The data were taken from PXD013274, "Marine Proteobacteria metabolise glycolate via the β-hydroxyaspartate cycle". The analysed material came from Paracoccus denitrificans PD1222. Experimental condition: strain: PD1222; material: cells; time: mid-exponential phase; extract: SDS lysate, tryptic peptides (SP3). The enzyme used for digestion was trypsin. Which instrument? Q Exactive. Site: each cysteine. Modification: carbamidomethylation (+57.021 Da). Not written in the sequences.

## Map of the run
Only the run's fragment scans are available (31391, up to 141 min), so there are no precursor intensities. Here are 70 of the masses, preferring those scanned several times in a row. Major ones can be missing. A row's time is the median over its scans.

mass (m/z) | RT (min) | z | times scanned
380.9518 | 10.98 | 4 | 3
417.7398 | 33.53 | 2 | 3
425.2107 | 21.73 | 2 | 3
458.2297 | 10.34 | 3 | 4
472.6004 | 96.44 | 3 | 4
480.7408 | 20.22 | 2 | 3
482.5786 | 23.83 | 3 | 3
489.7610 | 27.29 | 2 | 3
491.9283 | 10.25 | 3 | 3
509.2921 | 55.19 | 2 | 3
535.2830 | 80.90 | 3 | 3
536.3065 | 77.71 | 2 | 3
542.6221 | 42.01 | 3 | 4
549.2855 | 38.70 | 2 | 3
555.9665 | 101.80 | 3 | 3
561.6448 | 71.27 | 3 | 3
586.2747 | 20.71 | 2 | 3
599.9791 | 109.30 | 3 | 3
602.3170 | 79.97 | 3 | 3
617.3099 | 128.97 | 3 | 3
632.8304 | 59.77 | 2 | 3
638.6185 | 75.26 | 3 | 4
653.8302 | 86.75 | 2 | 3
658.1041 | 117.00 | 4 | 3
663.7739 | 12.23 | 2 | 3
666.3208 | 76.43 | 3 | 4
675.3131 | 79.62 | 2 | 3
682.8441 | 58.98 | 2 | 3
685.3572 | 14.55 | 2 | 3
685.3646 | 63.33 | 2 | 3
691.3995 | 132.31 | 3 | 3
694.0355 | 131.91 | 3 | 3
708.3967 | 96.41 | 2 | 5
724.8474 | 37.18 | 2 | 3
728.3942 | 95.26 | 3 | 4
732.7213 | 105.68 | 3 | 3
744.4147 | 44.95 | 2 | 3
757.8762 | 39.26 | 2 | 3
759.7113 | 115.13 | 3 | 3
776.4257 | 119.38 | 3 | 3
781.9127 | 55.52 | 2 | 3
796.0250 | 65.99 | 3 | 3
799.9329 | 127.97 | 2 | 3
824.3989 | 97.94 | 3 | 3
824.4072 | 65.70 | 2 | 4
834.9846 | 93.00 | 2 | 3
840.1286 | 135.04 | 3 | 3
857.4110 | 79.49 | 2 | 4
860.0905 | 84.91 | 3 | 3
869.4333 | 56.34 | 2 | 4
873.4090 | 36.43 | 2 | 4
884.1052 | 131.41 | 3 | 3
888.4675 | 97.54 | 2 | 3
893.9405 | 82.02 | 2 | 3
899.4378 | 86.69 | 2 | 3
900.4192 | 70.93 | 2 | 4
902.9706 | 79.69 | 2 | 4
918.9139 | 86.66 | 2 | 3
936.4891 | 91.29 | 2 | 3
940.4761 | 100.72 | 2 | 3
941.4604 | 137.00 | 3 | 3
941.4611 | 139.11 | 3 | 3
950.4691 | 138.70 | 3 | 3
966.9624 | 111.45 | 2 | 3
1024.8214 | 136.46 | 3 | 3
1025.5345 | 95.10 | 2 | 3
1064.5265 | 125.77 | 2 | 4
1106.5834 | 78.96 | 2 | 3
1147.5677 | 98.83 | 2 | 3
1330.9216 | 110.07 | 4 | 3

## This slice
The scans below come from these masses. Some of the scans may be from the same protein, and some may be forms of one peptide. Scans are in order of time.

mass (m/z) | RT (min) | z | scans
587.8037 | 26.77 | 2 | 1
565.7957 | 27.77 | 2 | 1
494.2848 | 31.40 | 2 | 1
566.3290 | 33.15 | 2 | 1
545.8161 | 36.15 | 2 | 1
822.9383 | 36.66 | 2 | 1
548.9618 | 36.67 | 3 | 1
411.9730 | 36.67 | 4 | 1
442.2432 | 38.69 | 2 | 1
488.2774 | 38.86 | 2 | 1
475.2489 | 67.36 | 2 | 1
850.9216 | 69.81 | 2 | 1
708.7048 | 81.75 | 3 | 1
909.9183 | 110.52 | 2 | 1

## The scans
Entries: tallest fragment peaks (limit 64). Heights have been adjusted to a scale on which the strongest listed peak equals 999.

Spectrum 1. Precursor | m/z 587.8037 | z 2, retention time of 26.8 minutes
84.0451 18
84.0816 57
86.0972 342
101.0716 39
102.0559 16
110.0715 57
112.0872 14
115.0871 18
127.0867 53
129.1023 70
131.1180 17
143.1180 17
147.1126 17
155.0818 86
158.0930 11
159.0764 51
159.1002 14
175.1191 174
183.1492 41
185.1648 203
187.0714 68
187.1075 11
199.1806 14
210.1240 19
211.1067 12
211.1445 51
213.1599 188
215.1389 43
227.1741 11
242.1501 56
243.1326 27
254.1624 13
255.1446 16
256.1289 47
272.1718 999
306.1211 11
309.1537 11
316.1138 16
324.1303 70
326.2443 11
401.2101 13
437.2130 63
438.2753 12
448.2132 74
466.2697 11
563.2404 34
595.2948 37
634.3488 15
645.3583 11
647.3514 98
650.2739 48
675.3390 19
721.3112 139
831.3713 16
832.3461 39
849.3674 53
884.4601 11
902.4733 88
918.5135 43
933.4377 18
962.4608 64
Ions assigned: 175.1191 = y1, 448.2132 = y4, 563.2404 = y5, 650.2739 = y6, 721.3112 = y7, 849.3674 = y8, 962.4608 = y9, 213.1599 = b2, 326.2443 = b3, 158.0930 = y1-NH3, 832.3461 = y8-NH3, 185.1648 = a2, 84.0451 = immonium E-H2O, 86.0972 = immonium L/I, 101.0716 = immonium Q, 102.0559 = immonium E, 112.0872 = immonium R-NH3
Sequence: VLLQASDGSER
Certainty: 90%
Source protein: YlxR domain-containing protein (Pden_2593, A1B586)
Probably co-isolated: GPTPIIHADPR, charge 2, m/z 587.32; its peaks: 155.0818 = b2, 256.1289 = b3, 272.1718 = y2, 466.2697 = b5, 595.2948 = y5, 902.4733 = b9, 918.5135 = y8

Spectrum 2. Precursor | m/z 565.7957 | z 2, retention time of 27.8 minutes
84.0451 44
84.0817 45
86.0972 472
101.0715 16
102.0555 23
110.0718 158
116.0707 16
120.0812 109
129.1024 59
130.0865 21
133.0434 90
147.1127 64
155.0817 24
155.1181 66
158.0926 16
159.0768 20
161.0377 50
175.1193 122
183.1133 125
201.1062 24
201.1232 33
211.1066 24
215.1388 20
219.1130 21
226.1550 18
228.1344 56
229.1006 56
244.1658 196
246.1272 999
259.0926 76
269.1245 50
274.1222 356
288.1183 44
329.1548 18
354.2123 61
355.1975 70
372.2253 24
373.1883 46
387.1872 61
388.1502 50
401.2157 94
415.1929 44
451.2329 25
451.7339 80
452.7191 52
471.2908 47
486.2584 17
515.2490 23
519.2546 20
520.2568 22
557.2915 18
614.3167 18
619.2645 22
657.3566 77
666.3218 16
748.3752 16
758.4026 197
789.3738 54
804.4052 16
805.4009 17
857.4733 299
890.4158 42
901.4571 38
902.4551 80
Ions assigned: 147.1127 = y1, 244.1658 = y2, 372.2253 = y3, 471.2908 = y4, 657.3566 = y6, 758.4026 = y7, 857.4733 = y8, 274.1222 = b2, 373.1883 = b3, 129.1024 = y1-H2O, 130.0865 = y1-NH3, 226.1550 = y2-H2O, 354.2123 = y3-H2O, 355.1975 = y3-NH3, 133.0434 = a1, 246.1272 = a2, 159.0768 = int. TG, 183.1133 = int. VT-H2O, 201.1232 = int. VT, 228.1344 = int. VQ, 288.1183 = int. TGE, 387.1872 = int. VTGE, 84.0451 = immonium E-H2O, 84.0817 = immonium K-NH3, 86.0972 = immonium L/I, 101.0715 = immonium Q, 102.0555 = immonium E
Sequence: CIVTGEVQPK
Certainty: 98%
Source protein: YlxR domain-containing protein (Pden_2593, A1B586)

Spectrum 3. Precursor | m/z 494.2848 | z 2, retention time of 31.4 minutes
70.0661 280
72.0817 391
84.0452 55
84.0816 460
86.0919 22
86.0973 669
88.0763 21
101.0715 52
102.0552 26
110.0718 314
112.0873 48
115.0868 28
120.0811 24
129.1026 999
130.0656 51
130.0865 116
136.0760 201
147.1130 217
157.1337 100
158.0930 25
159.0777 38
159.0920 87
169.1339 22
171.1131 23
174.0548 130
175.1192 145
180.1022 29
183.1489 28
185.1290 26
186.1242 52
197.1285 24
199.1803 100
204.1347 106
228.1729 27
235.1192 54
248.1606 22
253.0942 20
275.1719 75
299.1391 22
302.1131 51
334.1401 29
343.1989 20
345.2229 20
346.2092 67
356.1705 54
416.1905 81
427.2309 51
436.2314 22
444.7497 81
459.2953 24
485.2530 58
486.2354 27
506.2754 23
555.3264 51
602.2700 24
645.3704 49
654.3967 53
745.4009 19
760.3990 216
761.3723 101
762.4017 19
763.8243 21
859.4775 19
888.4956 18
Ions assigned: 147.1130 = y1, 204.1347 = y2, 275.1719 = y3, 346.2092 = y4, 459.2953 = y5, 645.3704 = y6, 760.3990 = y7, 888.4956 = y8, 444.7497 = y8++, 228.1729 = b2, 343.1989 = b3, 129.1026 = y1-H2O, 130.0865 = y1-NH3, 186.1242 = y2-H2O, 486.2354 = int. DWLA, 72.0817 = immonium V, 84.0816 = immonium K-NH3, 86.0973 = immonium L/I, 159.0920 = immonium W
Sequence: VKDWLAAGK
Certainty: 99%
Source protein: YlxR domain-containing protein (Pden_2593, A1B586)

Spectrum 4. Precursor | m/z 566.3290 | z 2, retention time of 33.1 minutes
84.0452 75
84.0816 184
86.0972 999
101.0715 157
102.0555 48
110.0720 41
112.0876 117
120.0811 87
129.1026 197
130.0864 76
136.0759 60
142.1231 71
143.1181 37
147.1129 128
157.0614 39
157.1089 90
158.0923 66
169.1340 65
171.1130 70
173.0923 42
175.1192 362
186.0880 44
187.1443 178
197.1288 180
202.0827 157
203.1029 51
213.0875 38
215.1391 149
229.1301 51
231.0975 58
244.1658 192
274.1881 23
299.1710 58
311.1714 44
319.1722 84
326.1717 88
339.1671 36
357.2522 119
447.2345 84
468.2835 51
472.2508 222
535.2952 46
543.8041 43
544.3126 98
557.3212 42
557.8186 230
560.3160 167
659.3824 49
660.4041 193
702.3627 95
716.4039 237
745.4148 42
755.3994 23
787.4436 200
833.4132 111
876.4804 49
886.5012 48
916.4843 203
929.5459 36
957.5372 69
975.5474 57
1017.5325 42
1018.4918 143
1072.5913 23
Ions assigned: 175.1192 = y1, 660.4041 = y6, 876.4804 = y8, 975.5474 = y9, 472.2508 = b4, 886.5012 = b8, 957.5372 = b9, 157.1089 = y1-H2O, 158.0923 = y1-NH3, 229.1301 = y2-NH3, 755.3994 = b7-H2O, 929.5459 = a9, 557.3212 = p-H2O++, 557.8186 = p-NH3++, 86.0972 = immonium L/I, 112.0876 = immonium R-NH3
Sequence: RVTDTLSLAR
Certainty: 99%
Source protein: YlxR domain-containing protein (Pden_2593, A1B586)
Probably co-isolated: LTEAGVLQGSR, charge 2, m/z 565.81; its peaks: 215.1391 = b2, 319.1722 = y3, 447.2345 = y4, 560.3160 = y5, 659.3824 = y6, 716.4039 = y7, 787.4436 = y8, 916.4843 = y9, 1017.5325 = y10

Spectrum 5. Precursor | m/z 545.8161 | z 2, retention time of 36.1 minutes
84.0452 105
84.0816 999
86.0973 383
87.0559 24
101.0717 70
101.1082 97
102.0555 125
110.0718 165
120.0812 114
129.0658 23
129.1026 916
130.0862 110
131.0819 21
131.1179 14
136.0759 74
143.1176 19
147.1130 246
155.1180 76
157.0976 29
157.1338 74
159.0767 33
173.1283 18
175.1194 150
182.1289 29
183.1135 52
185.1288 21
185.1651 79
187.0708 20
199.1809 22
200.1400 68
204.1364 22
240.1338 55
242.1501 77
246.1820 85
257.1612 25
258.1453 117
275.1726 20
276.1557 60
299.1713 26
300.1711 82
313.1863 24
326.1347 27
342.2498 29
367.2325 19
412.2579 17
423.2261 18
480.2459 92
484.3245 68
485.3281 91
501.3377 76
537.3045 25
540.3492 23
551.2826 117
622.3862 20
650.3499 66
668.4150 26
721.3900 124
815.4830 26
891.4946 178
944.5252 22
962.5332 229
Ions assigned: 147.1130 = y1, 276.1557 = y2, 423.2261 = y3, 480.2459 = y4, 551.2826 = y5, 650.3499 = y6, 721.3900 = y7, 891.4946 = y9, 962.5332 = y10, 200.1400 = b2, 257.1612 = b3, 540.3492 = b6, 668.4150 = b8, 815.4830 = b9, 944.5252 = b10, 129.1026 = y1-H2O, 130.0862 = y1-NH3, 258.1453 = y2-H2O, 182.1289 = b2-H2O, 183.1135 = b2-NH3, 240.1338 = b3-NH3, 101.1082 = a1, 537.3045 = p-NH3++, 242.1501 = int. AGL, 299.1713 = int. AVAG, 313.1863 = int. AGLA, 84.0452 = immonium E-H2O, 84.0816 = immonium K-NH3, 86.0973 = immonium L/I, 102.0555 = immonium E, 120.0812 = immonium F
Sequence: KAGLAVAGFEK
Certainty: 99%
Source protein: YlxR domain-containing protein (Pden_2593, A1B586)

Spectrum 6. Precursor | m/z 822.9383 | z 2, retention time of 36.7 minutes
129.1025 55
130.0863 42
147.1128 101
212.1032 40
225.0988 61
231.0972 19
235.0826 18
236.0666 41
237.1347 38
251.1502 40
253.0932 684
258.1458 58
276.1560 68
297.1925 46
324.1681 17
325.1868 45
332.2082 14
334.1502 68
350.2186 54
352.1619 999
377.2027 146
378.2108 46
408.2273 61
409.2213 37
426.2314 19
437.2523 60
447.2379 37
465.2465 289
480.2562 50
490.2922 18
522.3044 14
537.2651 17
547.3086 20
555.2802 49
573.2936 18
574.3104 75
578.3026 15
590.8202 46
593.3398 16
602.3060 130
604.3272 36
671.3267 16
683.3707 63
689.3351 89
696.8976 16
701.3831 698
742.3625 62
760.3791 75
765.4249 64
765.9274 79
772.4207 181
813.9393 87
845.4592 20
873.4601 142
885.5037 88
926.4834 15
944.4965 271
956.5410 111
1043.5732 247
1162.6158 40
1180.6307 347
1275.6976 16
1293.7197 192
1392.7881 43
Ions assigned: 147.1128 = y1, 276.1560 = y2, 377.2027 = y3, 490.2922 = y4, 547.3086 = y5, 604.3272 = y6, 701.3831 = y7, 772.4207 = y8, 885.5037 = y9, 956.5410 = y10, 1043.5732 = y11, 1180.6307 = y12, 590.8202 = y12++, 1293.7197 = y13, 1392.7881 = y14, 696.8976 = y14++, 765.4249 = y15++, 253.0932 = b2, 352.1619 = b3, 465.2465 = b4, 602.3060 = b5, 689.3351 = b6, 760.3791 = b7, 873.4601 = b8, 944.4965 = b9, 578.3026 = b12++, 129.1025 = y1-H2O, 130.0863 = y1-NH3, 258.1458 = y2-H2O, 683.3707 = y7-H2O, 1162.6158 = y12-H2O, 1275.6976 = y13-H2O, 235.0826 = b2-H2O, 334.1502 = b3-H2O, 447.2379 = b4-H2O, 671.3267 = b6-H2O, 742.3625 = b7-H2O, 926.4834 = b9-H2O, 225.0988 = a2, 324.1681 = a3, 437.2523 = a4, 574.3104 = a5, 845.4592 = a8, 813.9393 = p-H2O++, 212.1032 = int. PGG, 231.0972 = int. TE, 237.1347 = int. HV, 251.1502 = int. IH, 325.1868 = int. PGGL, 350.2186 = int. HVI, 409.2213 = int. IHSA, 555.2802 = int. PGGLTE, 765.9274 = y15++ isotope
Sequence: DHVIHSALAPGGLTEK
Certainty: 99%
Source protein: YlxR domain-containing protein (Pden_2593, A1B586)

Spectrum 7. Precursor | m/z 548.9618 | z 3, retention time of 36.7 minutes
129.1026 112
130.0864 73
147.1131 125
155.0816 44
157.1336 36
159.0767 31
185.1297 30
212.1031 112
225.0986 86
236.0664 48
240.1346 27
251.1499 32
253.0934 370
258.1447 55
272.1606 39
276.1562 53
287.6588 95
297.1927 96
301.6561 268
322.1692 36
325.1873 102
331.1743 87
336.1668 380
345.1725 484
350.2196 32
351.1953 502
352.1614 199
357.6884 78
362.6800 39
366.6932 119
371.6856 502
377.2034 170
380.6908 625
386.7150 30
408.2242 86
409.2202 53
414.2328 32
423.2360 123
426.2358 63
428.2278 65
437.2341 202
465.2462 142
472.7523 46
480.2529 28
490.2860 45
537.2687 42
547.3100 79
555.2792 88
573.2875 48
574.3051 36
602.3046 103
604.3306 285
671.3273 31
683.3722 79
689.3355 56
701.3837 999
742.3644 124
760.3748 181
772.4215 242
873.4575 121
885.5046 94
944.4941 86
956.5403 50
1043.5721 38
The same neutral mass as scan 6, at another charge and at about the same time. Recurring here: scan 6's y4, y5, y6, y7, y8, y9, y10 and y11.
Ions assigned: 147.1131 = y1, 276.1562 = y2, 377.2034 = y3, 490.2860 = y4, 547.3100 = y5, 604.3306 = y6, 701.3837 = y7, 351.1953 = y7++, 772.4215 = y8, 386.7150 = y8++, 885.5046 = y9, 956.5403 = y10, 1043.5721 = y11, 253.0934 = b2, 352.1614 = b3, 465.2462 = b4, 602.3046 = b5, 301.6561 = b5++, 689.3355 = b6, 345.1725 = b6++, 760.3748 = b7, 380.6908 = b7++, 873.4575 = b8, 437.2341 = b8++, 944.4941 = b9, 472.7523 = b9++, 129.1026 = y1-H2O, 130.0864 = y1-NH3, 258.1447 = y2-H2O, 683.3722 = y7-H2O, 671.3273 = b6-H2O, 336.1668 = b6-H2O++, 742.3644 = b7-H2O, 371.6856 = b7-H2O++, 428.2278 = b8-H2O++, 225.0986 = a2, 155.0816 = int. PG, 157.1336 = int. AL-CO, 159.0767 = int. SA, 185.1297 = int. AL, 212.1031 = int. PGG, 251.1499 = int. IH, 272.1606 = int. SAL, 325.1873 = int. PGGL, 350.2196 = int. HVI, 409.2202 = int. IHSA, 426.2358 = int. PGGLT, 555.2792 = int. PGGLTE
Sequence: DHVIHSALAPGGLTEK
Certainty: 99%
Source protein: YlxR domain-containing protein (Pden_2593, A1B586)

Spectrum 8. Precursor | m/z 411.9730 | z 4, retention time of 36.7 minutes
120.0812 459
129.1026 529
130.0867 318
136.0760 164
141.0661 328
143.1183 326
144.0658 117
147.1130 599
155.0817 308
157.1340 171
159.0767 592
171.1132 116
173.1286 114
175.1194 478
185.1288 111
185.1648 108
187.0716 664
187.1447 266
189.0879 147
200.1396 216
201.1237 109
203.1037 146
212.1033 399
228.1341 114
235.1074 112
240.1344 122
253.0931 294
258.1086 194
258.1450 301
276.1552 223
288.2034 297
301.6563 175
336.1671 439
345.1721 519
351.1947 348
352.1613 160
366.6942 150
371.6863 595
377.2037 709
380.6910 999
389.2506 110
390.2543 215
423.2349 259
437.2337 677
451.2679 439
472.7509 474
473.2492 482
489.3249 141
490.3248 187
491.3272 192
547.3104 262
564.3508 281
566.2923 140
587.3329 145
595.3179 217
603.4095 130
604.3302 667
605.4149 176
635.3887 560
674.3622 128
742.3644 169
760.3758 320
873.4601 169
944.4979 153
Same neutral mass as scan 7, in a different charge state and at about the same time. Recurring here: scan 7's b9, b9++, y1, y2, y3, y5, y6 and y7++.
Ions assigned: 147.1130 = y1, 276.1552 = y2, 377.2037 = y3, 547.3104 = y5, 604.3302 = y6, 351.1947 = y7++, 253.0931 = b2, 352.1613 = b3, 301.6563 = b5++, 345.1721 = b6++, 760.3758 = b7, 380.6910 = b7++, 873.4601 = b8, 437.2337 = b8++, 944.4979 = b9, 472.7509 = b9++, 129.1026 = y1-H2O, 130.0867 = y1-NH3, 258.1450 = y2-H2O, 336.1671 = b6-H2O++, 742.3644 = b7-H2O, 371.6863 = b7-H2O++, 141.0661 = int. SA-H2O, 143.1183 = int. GL-CO, 155.0817 = int. PG, 157.1340 = int. AL-CO, 159.0767 = int. SA, 171.1132 = int. GL, 185.1288 = int. AL, 212.1033 = int. PGG, 228.1341 = int. GGL, 473.2492 = b9++ isotope
Sequence: DHVIHSALAPGGLTEK
Certainty: 99%
Source protein: YlxR domain-containing protein (Pden_2593, A1B586)

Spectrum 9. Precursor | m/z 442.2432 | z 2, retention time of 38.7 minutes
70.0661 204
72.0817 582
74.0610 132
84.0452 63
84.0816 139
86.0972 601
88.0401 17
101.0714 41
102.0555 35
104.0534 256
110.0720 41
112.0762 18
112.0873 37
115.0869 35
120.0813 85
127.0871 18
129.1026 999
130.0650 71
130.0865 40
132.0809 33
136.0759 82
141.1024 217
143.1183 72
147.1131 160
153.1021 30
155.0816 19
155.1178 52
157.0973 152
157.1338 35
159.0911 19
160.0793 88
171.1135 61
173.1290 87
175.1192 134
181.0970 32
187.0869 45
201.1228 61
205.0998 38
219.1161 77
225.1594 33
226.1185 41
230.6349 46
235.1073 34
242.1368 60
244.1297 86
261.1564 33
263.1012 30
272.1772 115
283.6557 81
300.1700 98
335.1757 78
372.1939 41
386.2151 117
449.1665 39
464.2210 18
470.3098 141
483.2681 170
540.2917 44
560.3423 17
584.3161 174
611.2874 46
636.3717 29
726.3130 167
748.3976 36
Ions assigned: 175.1192 = y1, 386.2151 = y4, 483.2681 = y5, 242.1368 = y5++, 584.3161 = y6, 300.1700 = b2, 283.6557 = y6-H2O++, 272.1772 = a2, 70.0661 = immonium P, 74.0610 = immonium T, 86.0972 = immonium L/I, 112.0873 = immonium R-NH3, 159.0911 = immonium W
Sequence: LWTPPGGR
Certainty: 98%
Source protein: YlxR domain-containing protein (Pden_2593, A1B586)
Probably co-isolated: GVDFEGMK, charge 2, m/z 441.71; its peaks: 147.1131 = y1, 157.0973 = b2, 335.1757 = y3, 464.2210 = y4, 611.2874 = y5, 726.3130 = y6

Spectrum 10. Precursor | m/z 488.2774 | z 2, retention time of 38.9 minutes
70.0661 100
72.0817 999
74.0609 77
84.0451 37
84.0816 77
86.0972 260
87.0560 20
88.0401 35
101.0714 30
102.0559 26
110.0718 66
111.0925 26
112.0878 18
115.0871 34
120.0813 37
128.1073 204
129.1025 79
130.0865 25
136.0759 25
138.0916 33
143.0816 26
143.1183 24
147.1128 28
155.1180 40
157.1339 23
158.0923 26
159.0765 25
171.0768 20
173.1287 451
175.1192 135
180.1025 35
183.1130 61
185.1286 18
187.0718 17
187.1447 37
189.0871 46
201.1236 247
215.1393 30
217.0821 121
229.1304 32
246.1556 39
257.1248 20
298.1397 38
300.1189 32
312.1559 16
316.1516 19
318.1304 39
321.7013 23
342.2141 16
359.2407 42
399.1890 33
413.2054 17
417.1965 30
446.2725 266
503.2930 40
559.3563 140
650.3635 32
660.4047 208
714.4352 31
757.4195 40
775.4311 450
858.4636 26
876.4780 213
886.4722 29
Against scan 4, the neutral mass is about 156.10 Da lighter. Recurring here: scan 4's y1, y6 and y8. Shifted by that mass: scan 4's b4 to 316.1516 (b3 here).
Ions assigned: 175.1192 = y1, 246.1556 = y2, 359.2407 = y3, 446.2725 = y4, 559.3563 = y5, 660.4047 = y6, 775.4311 = y7, 876.4780 = y8, 201.1236 = b2, 316.1516 = b3, 417.1965 = b4, 158.0923 = y1-NH3, 229.1304 = y2-NH3, 342.2141 = y3-NH3, 321.7013 = y6-H2O++, 757.4195 = y7-H2O, 858.4636 = y8-H2O, 183.1130 = b2-H2O, 298.1397 = b3-H2O, 399.1890 = b4-H2O, 173.1287 = a2, 157.1339 = int. LA-CO, 185.1286 = int. LA, 187.1447 = int. TL-CO, 189.0871 = int. TD-CO, 215.1393 = int. TL, 217.0821 = int. TD, 300.1189 = int. TDT-H2O, 318.1304 = int. TDT, 72.0817 = immonium V, 74.0609 = immonium T, 86.0972 = immonium L/I, 88.0401 = immonium D, 112.0878 = immonium R-NH3
Sequence: VTDTLSLAR
Certainty: 99%
Source protein: YlxR domain-containing protein (Pden_2593, A1B586)

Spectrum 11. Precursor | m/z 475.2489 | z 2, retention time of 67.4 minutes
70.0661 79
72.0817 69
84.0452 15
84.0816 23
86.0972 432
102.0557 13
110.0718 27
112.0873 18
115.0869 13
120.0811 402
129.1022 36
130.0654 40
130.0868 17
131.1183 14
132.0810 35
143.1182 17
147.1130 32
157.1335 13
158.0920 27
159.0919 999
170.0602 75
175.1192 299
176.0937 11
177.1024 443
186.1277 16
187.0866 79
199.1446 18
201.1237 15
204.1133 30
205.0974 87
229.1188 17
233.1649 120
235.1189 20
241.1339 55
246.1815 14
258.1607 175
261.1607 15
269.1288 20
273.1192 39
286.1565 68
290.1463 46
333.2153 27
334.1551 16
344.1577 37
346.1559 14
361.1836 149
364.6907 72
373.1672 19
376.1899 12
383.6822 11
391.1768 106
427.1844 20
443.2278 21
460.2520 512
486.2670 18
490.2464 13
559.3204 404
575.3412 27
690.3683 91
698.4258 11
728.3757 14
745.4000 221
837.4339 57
Ions assigned: 175.1192 = y1, 290.1463 = y2, 361.1836 = y3, 460.2520 = y4, 559.3204 = y5, 745.4000 = y6, 205.0974 = b2, 391.1768 = b3, 490.2464 = b4, 158.0920 = y1-NH3, 273.1192 = y2-NH3, 344.1577 = y3-NH3, 443.2278 = y4-NH3, 728.3757 = y6-NH3, 364.6907 = y6-NH3++, 187.0866 = b2-H2O, 373.1672 = b3-H2O, 177.1024 = a2, 199.1446 = int. VV, 258.1607 = int. WV-CO, 286.1565 = int. WV, 334.1551 = int. FW, 72.0817 = immonium V, 112.0873 = immonium R-NH3, 120.0811 = immonium F, 159.0919 = immonium W
Sequence: GFWVVADR
Certainty: 99%
Source protein: YlxR domain-containing protein (Pden_2593, A1B586)
Probably co-isolated: LFDLESVK, charge 2, m/z 475.76; its peaks: 147.1130 = y1, 246.1815 = y2, 261.1607 = b2, 333.2153 = y3, 376.1899 = b3, 575.3412 = y5, 690.3683 = y6, 837.4339 = y7

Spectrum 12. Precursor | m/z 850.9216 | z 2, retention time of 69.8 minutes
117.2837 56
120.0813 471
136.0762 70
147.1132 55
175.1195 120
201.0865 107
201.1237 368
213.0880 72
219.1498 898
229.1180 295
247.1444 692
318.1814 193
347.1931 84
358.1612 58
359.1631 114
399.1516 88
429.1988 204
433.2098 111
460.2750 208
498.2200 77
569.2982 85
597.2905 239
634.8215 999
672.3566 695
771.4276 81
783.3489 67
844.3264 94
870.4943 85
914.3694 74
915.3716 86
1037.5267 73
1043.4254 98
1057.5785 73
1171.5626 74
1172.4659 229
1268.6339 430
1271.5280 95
Ions assigned: 147.1132 = y1, 347.1931 = y3, 460.2750 = y4, 672.3566 = y6, 771.4276 = y7, 870.4943 = y8, 1268.6339 = y12, 634.8215 = y12++, 247.1444 = b2, 318.1814 = b3, 433.2098 = b4, 219.1498 = a2, 201.0865 = int. AE, 201.1237 = int. EV-CO, 213.0880 = int. DP, 229.1180 = int. EV, 399.1516 = int. ADPD, 429.1988 = int. DLAE, 498.2200 = int. PDGEV, 597.2905 = int. PDGEVV, 120.0813 = immonium F
Sequence: FVADPDGEVVPDLAEK
Certainty: 99%
Source protein: YlxR domain-containing protein (Pden_2593, A1B586)

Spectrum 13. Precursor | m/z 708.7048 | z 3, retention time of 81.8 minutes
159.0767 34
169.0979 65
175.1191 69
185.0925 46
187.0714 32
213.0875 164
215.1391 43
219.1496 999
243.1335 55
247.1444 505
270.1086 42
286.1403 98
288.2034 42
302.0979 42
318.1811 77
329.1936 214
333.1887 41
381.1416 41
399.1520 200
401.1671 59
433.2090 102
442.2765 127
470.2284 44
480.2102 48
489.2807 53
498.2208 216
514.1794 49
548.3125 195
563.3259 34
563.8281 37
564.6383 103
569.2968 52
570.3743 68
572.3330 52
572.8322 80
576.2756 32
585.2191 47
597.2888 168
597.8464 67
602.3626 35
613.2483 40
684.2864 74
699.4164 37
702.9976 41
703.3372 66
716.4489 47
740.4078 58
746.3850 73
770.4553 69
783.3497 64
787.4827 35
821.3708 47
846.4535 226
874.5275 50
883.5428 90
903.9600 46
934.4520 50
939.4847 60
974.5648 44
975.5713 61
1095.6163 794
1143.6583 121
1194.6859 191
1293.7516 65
Relative to scan 12, this peptide measures about 423.26 Da heavier. The peaks in common include scan 12's b2, b3 and b4. Shifted by that mass: scan 12's y1 to 570.3743 (y5 here), y3 to 770.4553 (y7 here), y4 to 883.5428 (y8 here), y6 to 1095.6163 (y10 here), y7 to 1194.6859 (y11 here).
Ions assigned: 175.1191 = y1, 329.1936 = y3, 442.2765 = y4, 570.3743 = y5, 699.4164 = y6, 770.4553 = y7, 883.5428 = y8, 1095.6163 = y10, 548.3125 = y10++, 1194.6859 = y11, 597.8464 = y11++, 1293.7516 = y12, 740.4078 = y14++, 846.4535 = y16++, 903.9600 = y17++, 939.4847 = y18++, 247.1444 = b2, 318.1811 = b3, 433.2090 = b4, 219.1496 = a2, 159.0767 = int. AD-CO, 185.0925 = int. DP-CO, 187.0714 = int. AD, 213.0875 = int. DP, 270.1086 = int. PDG, 286.1403 = int. VAD, 302.0979 = int. DGE, 399.1520 = int. ADPD, 401.1671 = int. DGEV, 498.2208 = int. PDGEV, 597.2888 = int. PDGEVV
Sequence: FVADPDGEVVPDLAEKLPGR
Certainty: 99%
Source protein: YlxR domain-containing protein (Pden_2593, A1B586)

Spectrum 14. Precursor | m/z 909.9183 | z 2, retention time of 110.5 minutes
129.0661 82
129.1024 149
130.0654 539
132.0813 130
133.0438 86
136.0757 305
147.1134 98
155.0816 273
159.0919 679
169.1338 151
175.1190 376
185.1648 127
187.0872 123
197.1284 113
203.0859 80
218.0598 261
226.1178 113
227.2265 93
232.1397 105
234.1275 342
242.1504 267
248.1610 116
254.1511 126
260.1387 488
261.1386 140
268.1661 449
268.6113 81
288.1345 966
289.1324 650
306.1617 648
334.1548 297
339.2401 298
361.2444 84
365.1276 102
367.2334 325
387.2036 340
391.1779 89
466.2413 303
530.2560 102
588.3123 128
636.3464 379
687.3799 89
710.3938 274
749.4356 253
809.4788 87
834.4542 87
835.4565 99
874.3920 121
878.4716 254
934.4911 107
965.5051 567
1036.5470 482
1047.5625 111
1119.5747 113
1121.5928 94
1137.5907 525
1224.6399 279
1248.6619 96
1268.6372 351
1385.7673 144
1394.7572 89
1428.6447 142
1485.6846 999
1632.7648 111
Ions assigned: 175.1190 = y1, 232.1397 = y2, 466.2413 = y4, 636.3464 = y6, 749.4356 = y7, 878.4716 = y8, 965.5051 = y9, 1036.5470 = y10, 1137.5907 = y11, 1268.6372 = y12, 1428.6447 = y13, 1485.6846 = y14, 1632.7648 = y15, 334.1548 = b2, 391.1779 = b3, 1119.5747 = y11-H2O, 306.1617 = a2, 218.0598 = int. GC, 365.1276 = int. FGC, 133.0438 = immonium C(cam), 159.0919 = immonium W
Sequence: WFGCMTASELGLSFGR
Certainty: 99%
Source protein: YlxR domain-containing protein (Pden_2593, A1B586)

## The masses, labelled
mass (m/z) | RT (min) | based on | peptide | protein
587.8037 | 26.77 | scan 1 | VLLQASDGSER | YlxR domain-containing protein (A1B586)
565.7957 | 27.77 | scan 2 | CIVTGEVQPK | YlxR domain-containing protein (A1B586)
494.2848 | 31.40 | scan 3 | VKDWLAAGK | YlxR domain-containing protein (A1B586)
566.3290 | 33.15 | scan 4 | RVTDTLSLAR | YlxR domain-containing protein (A1B586)
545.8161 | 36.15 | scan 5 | KAGLAVAGFEK | YlxR domain-containing protein (A1B586)
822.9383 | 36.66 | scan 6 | DHVIHSALAPGGLTEK | YlxR domain-containing protein (A1B586)
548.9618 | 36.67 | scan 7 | DHVIHSALAPGGLTEK | YlxR domain-containing protein (A1B586)
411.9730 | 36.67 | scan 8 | DHVIHSALAPGGLTEK | YlxR domain-containing protein (A1B586)
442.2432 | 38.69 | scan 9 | LWTPPGGR | YlxR domain-containing protein (A1B586)
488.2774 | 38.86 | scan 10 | VTDTLSLAR | YlxR domain-containing protein (A1B586)
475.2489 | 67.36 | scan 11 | GFWVVADR | YlxR domain-containing protein (A1B586)
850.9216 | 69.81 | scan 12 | FVADPDGEVVPDLAEK | YlxR domain-containing protein (A1B586)
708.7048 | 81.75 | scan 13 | FVADPDGEVVPDLAEKLPGR | YlxR domain-containing protein (A1B586)
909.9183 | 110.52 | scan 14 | WFGCMTASELGLSFGR | YlxR domain-containing protein (A1B586)

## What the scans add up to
- Scans 1, 2, 3, 4, 5, 6, 7, 8, 9, 10, 11, 12, 13 and 14: 12 peptides of YlxR domain-containing protein (Pden_2593, A1B586). These scans cover residues 17-26, 32-59, 96-125, 128-138 and 143-182 of its 206 residues.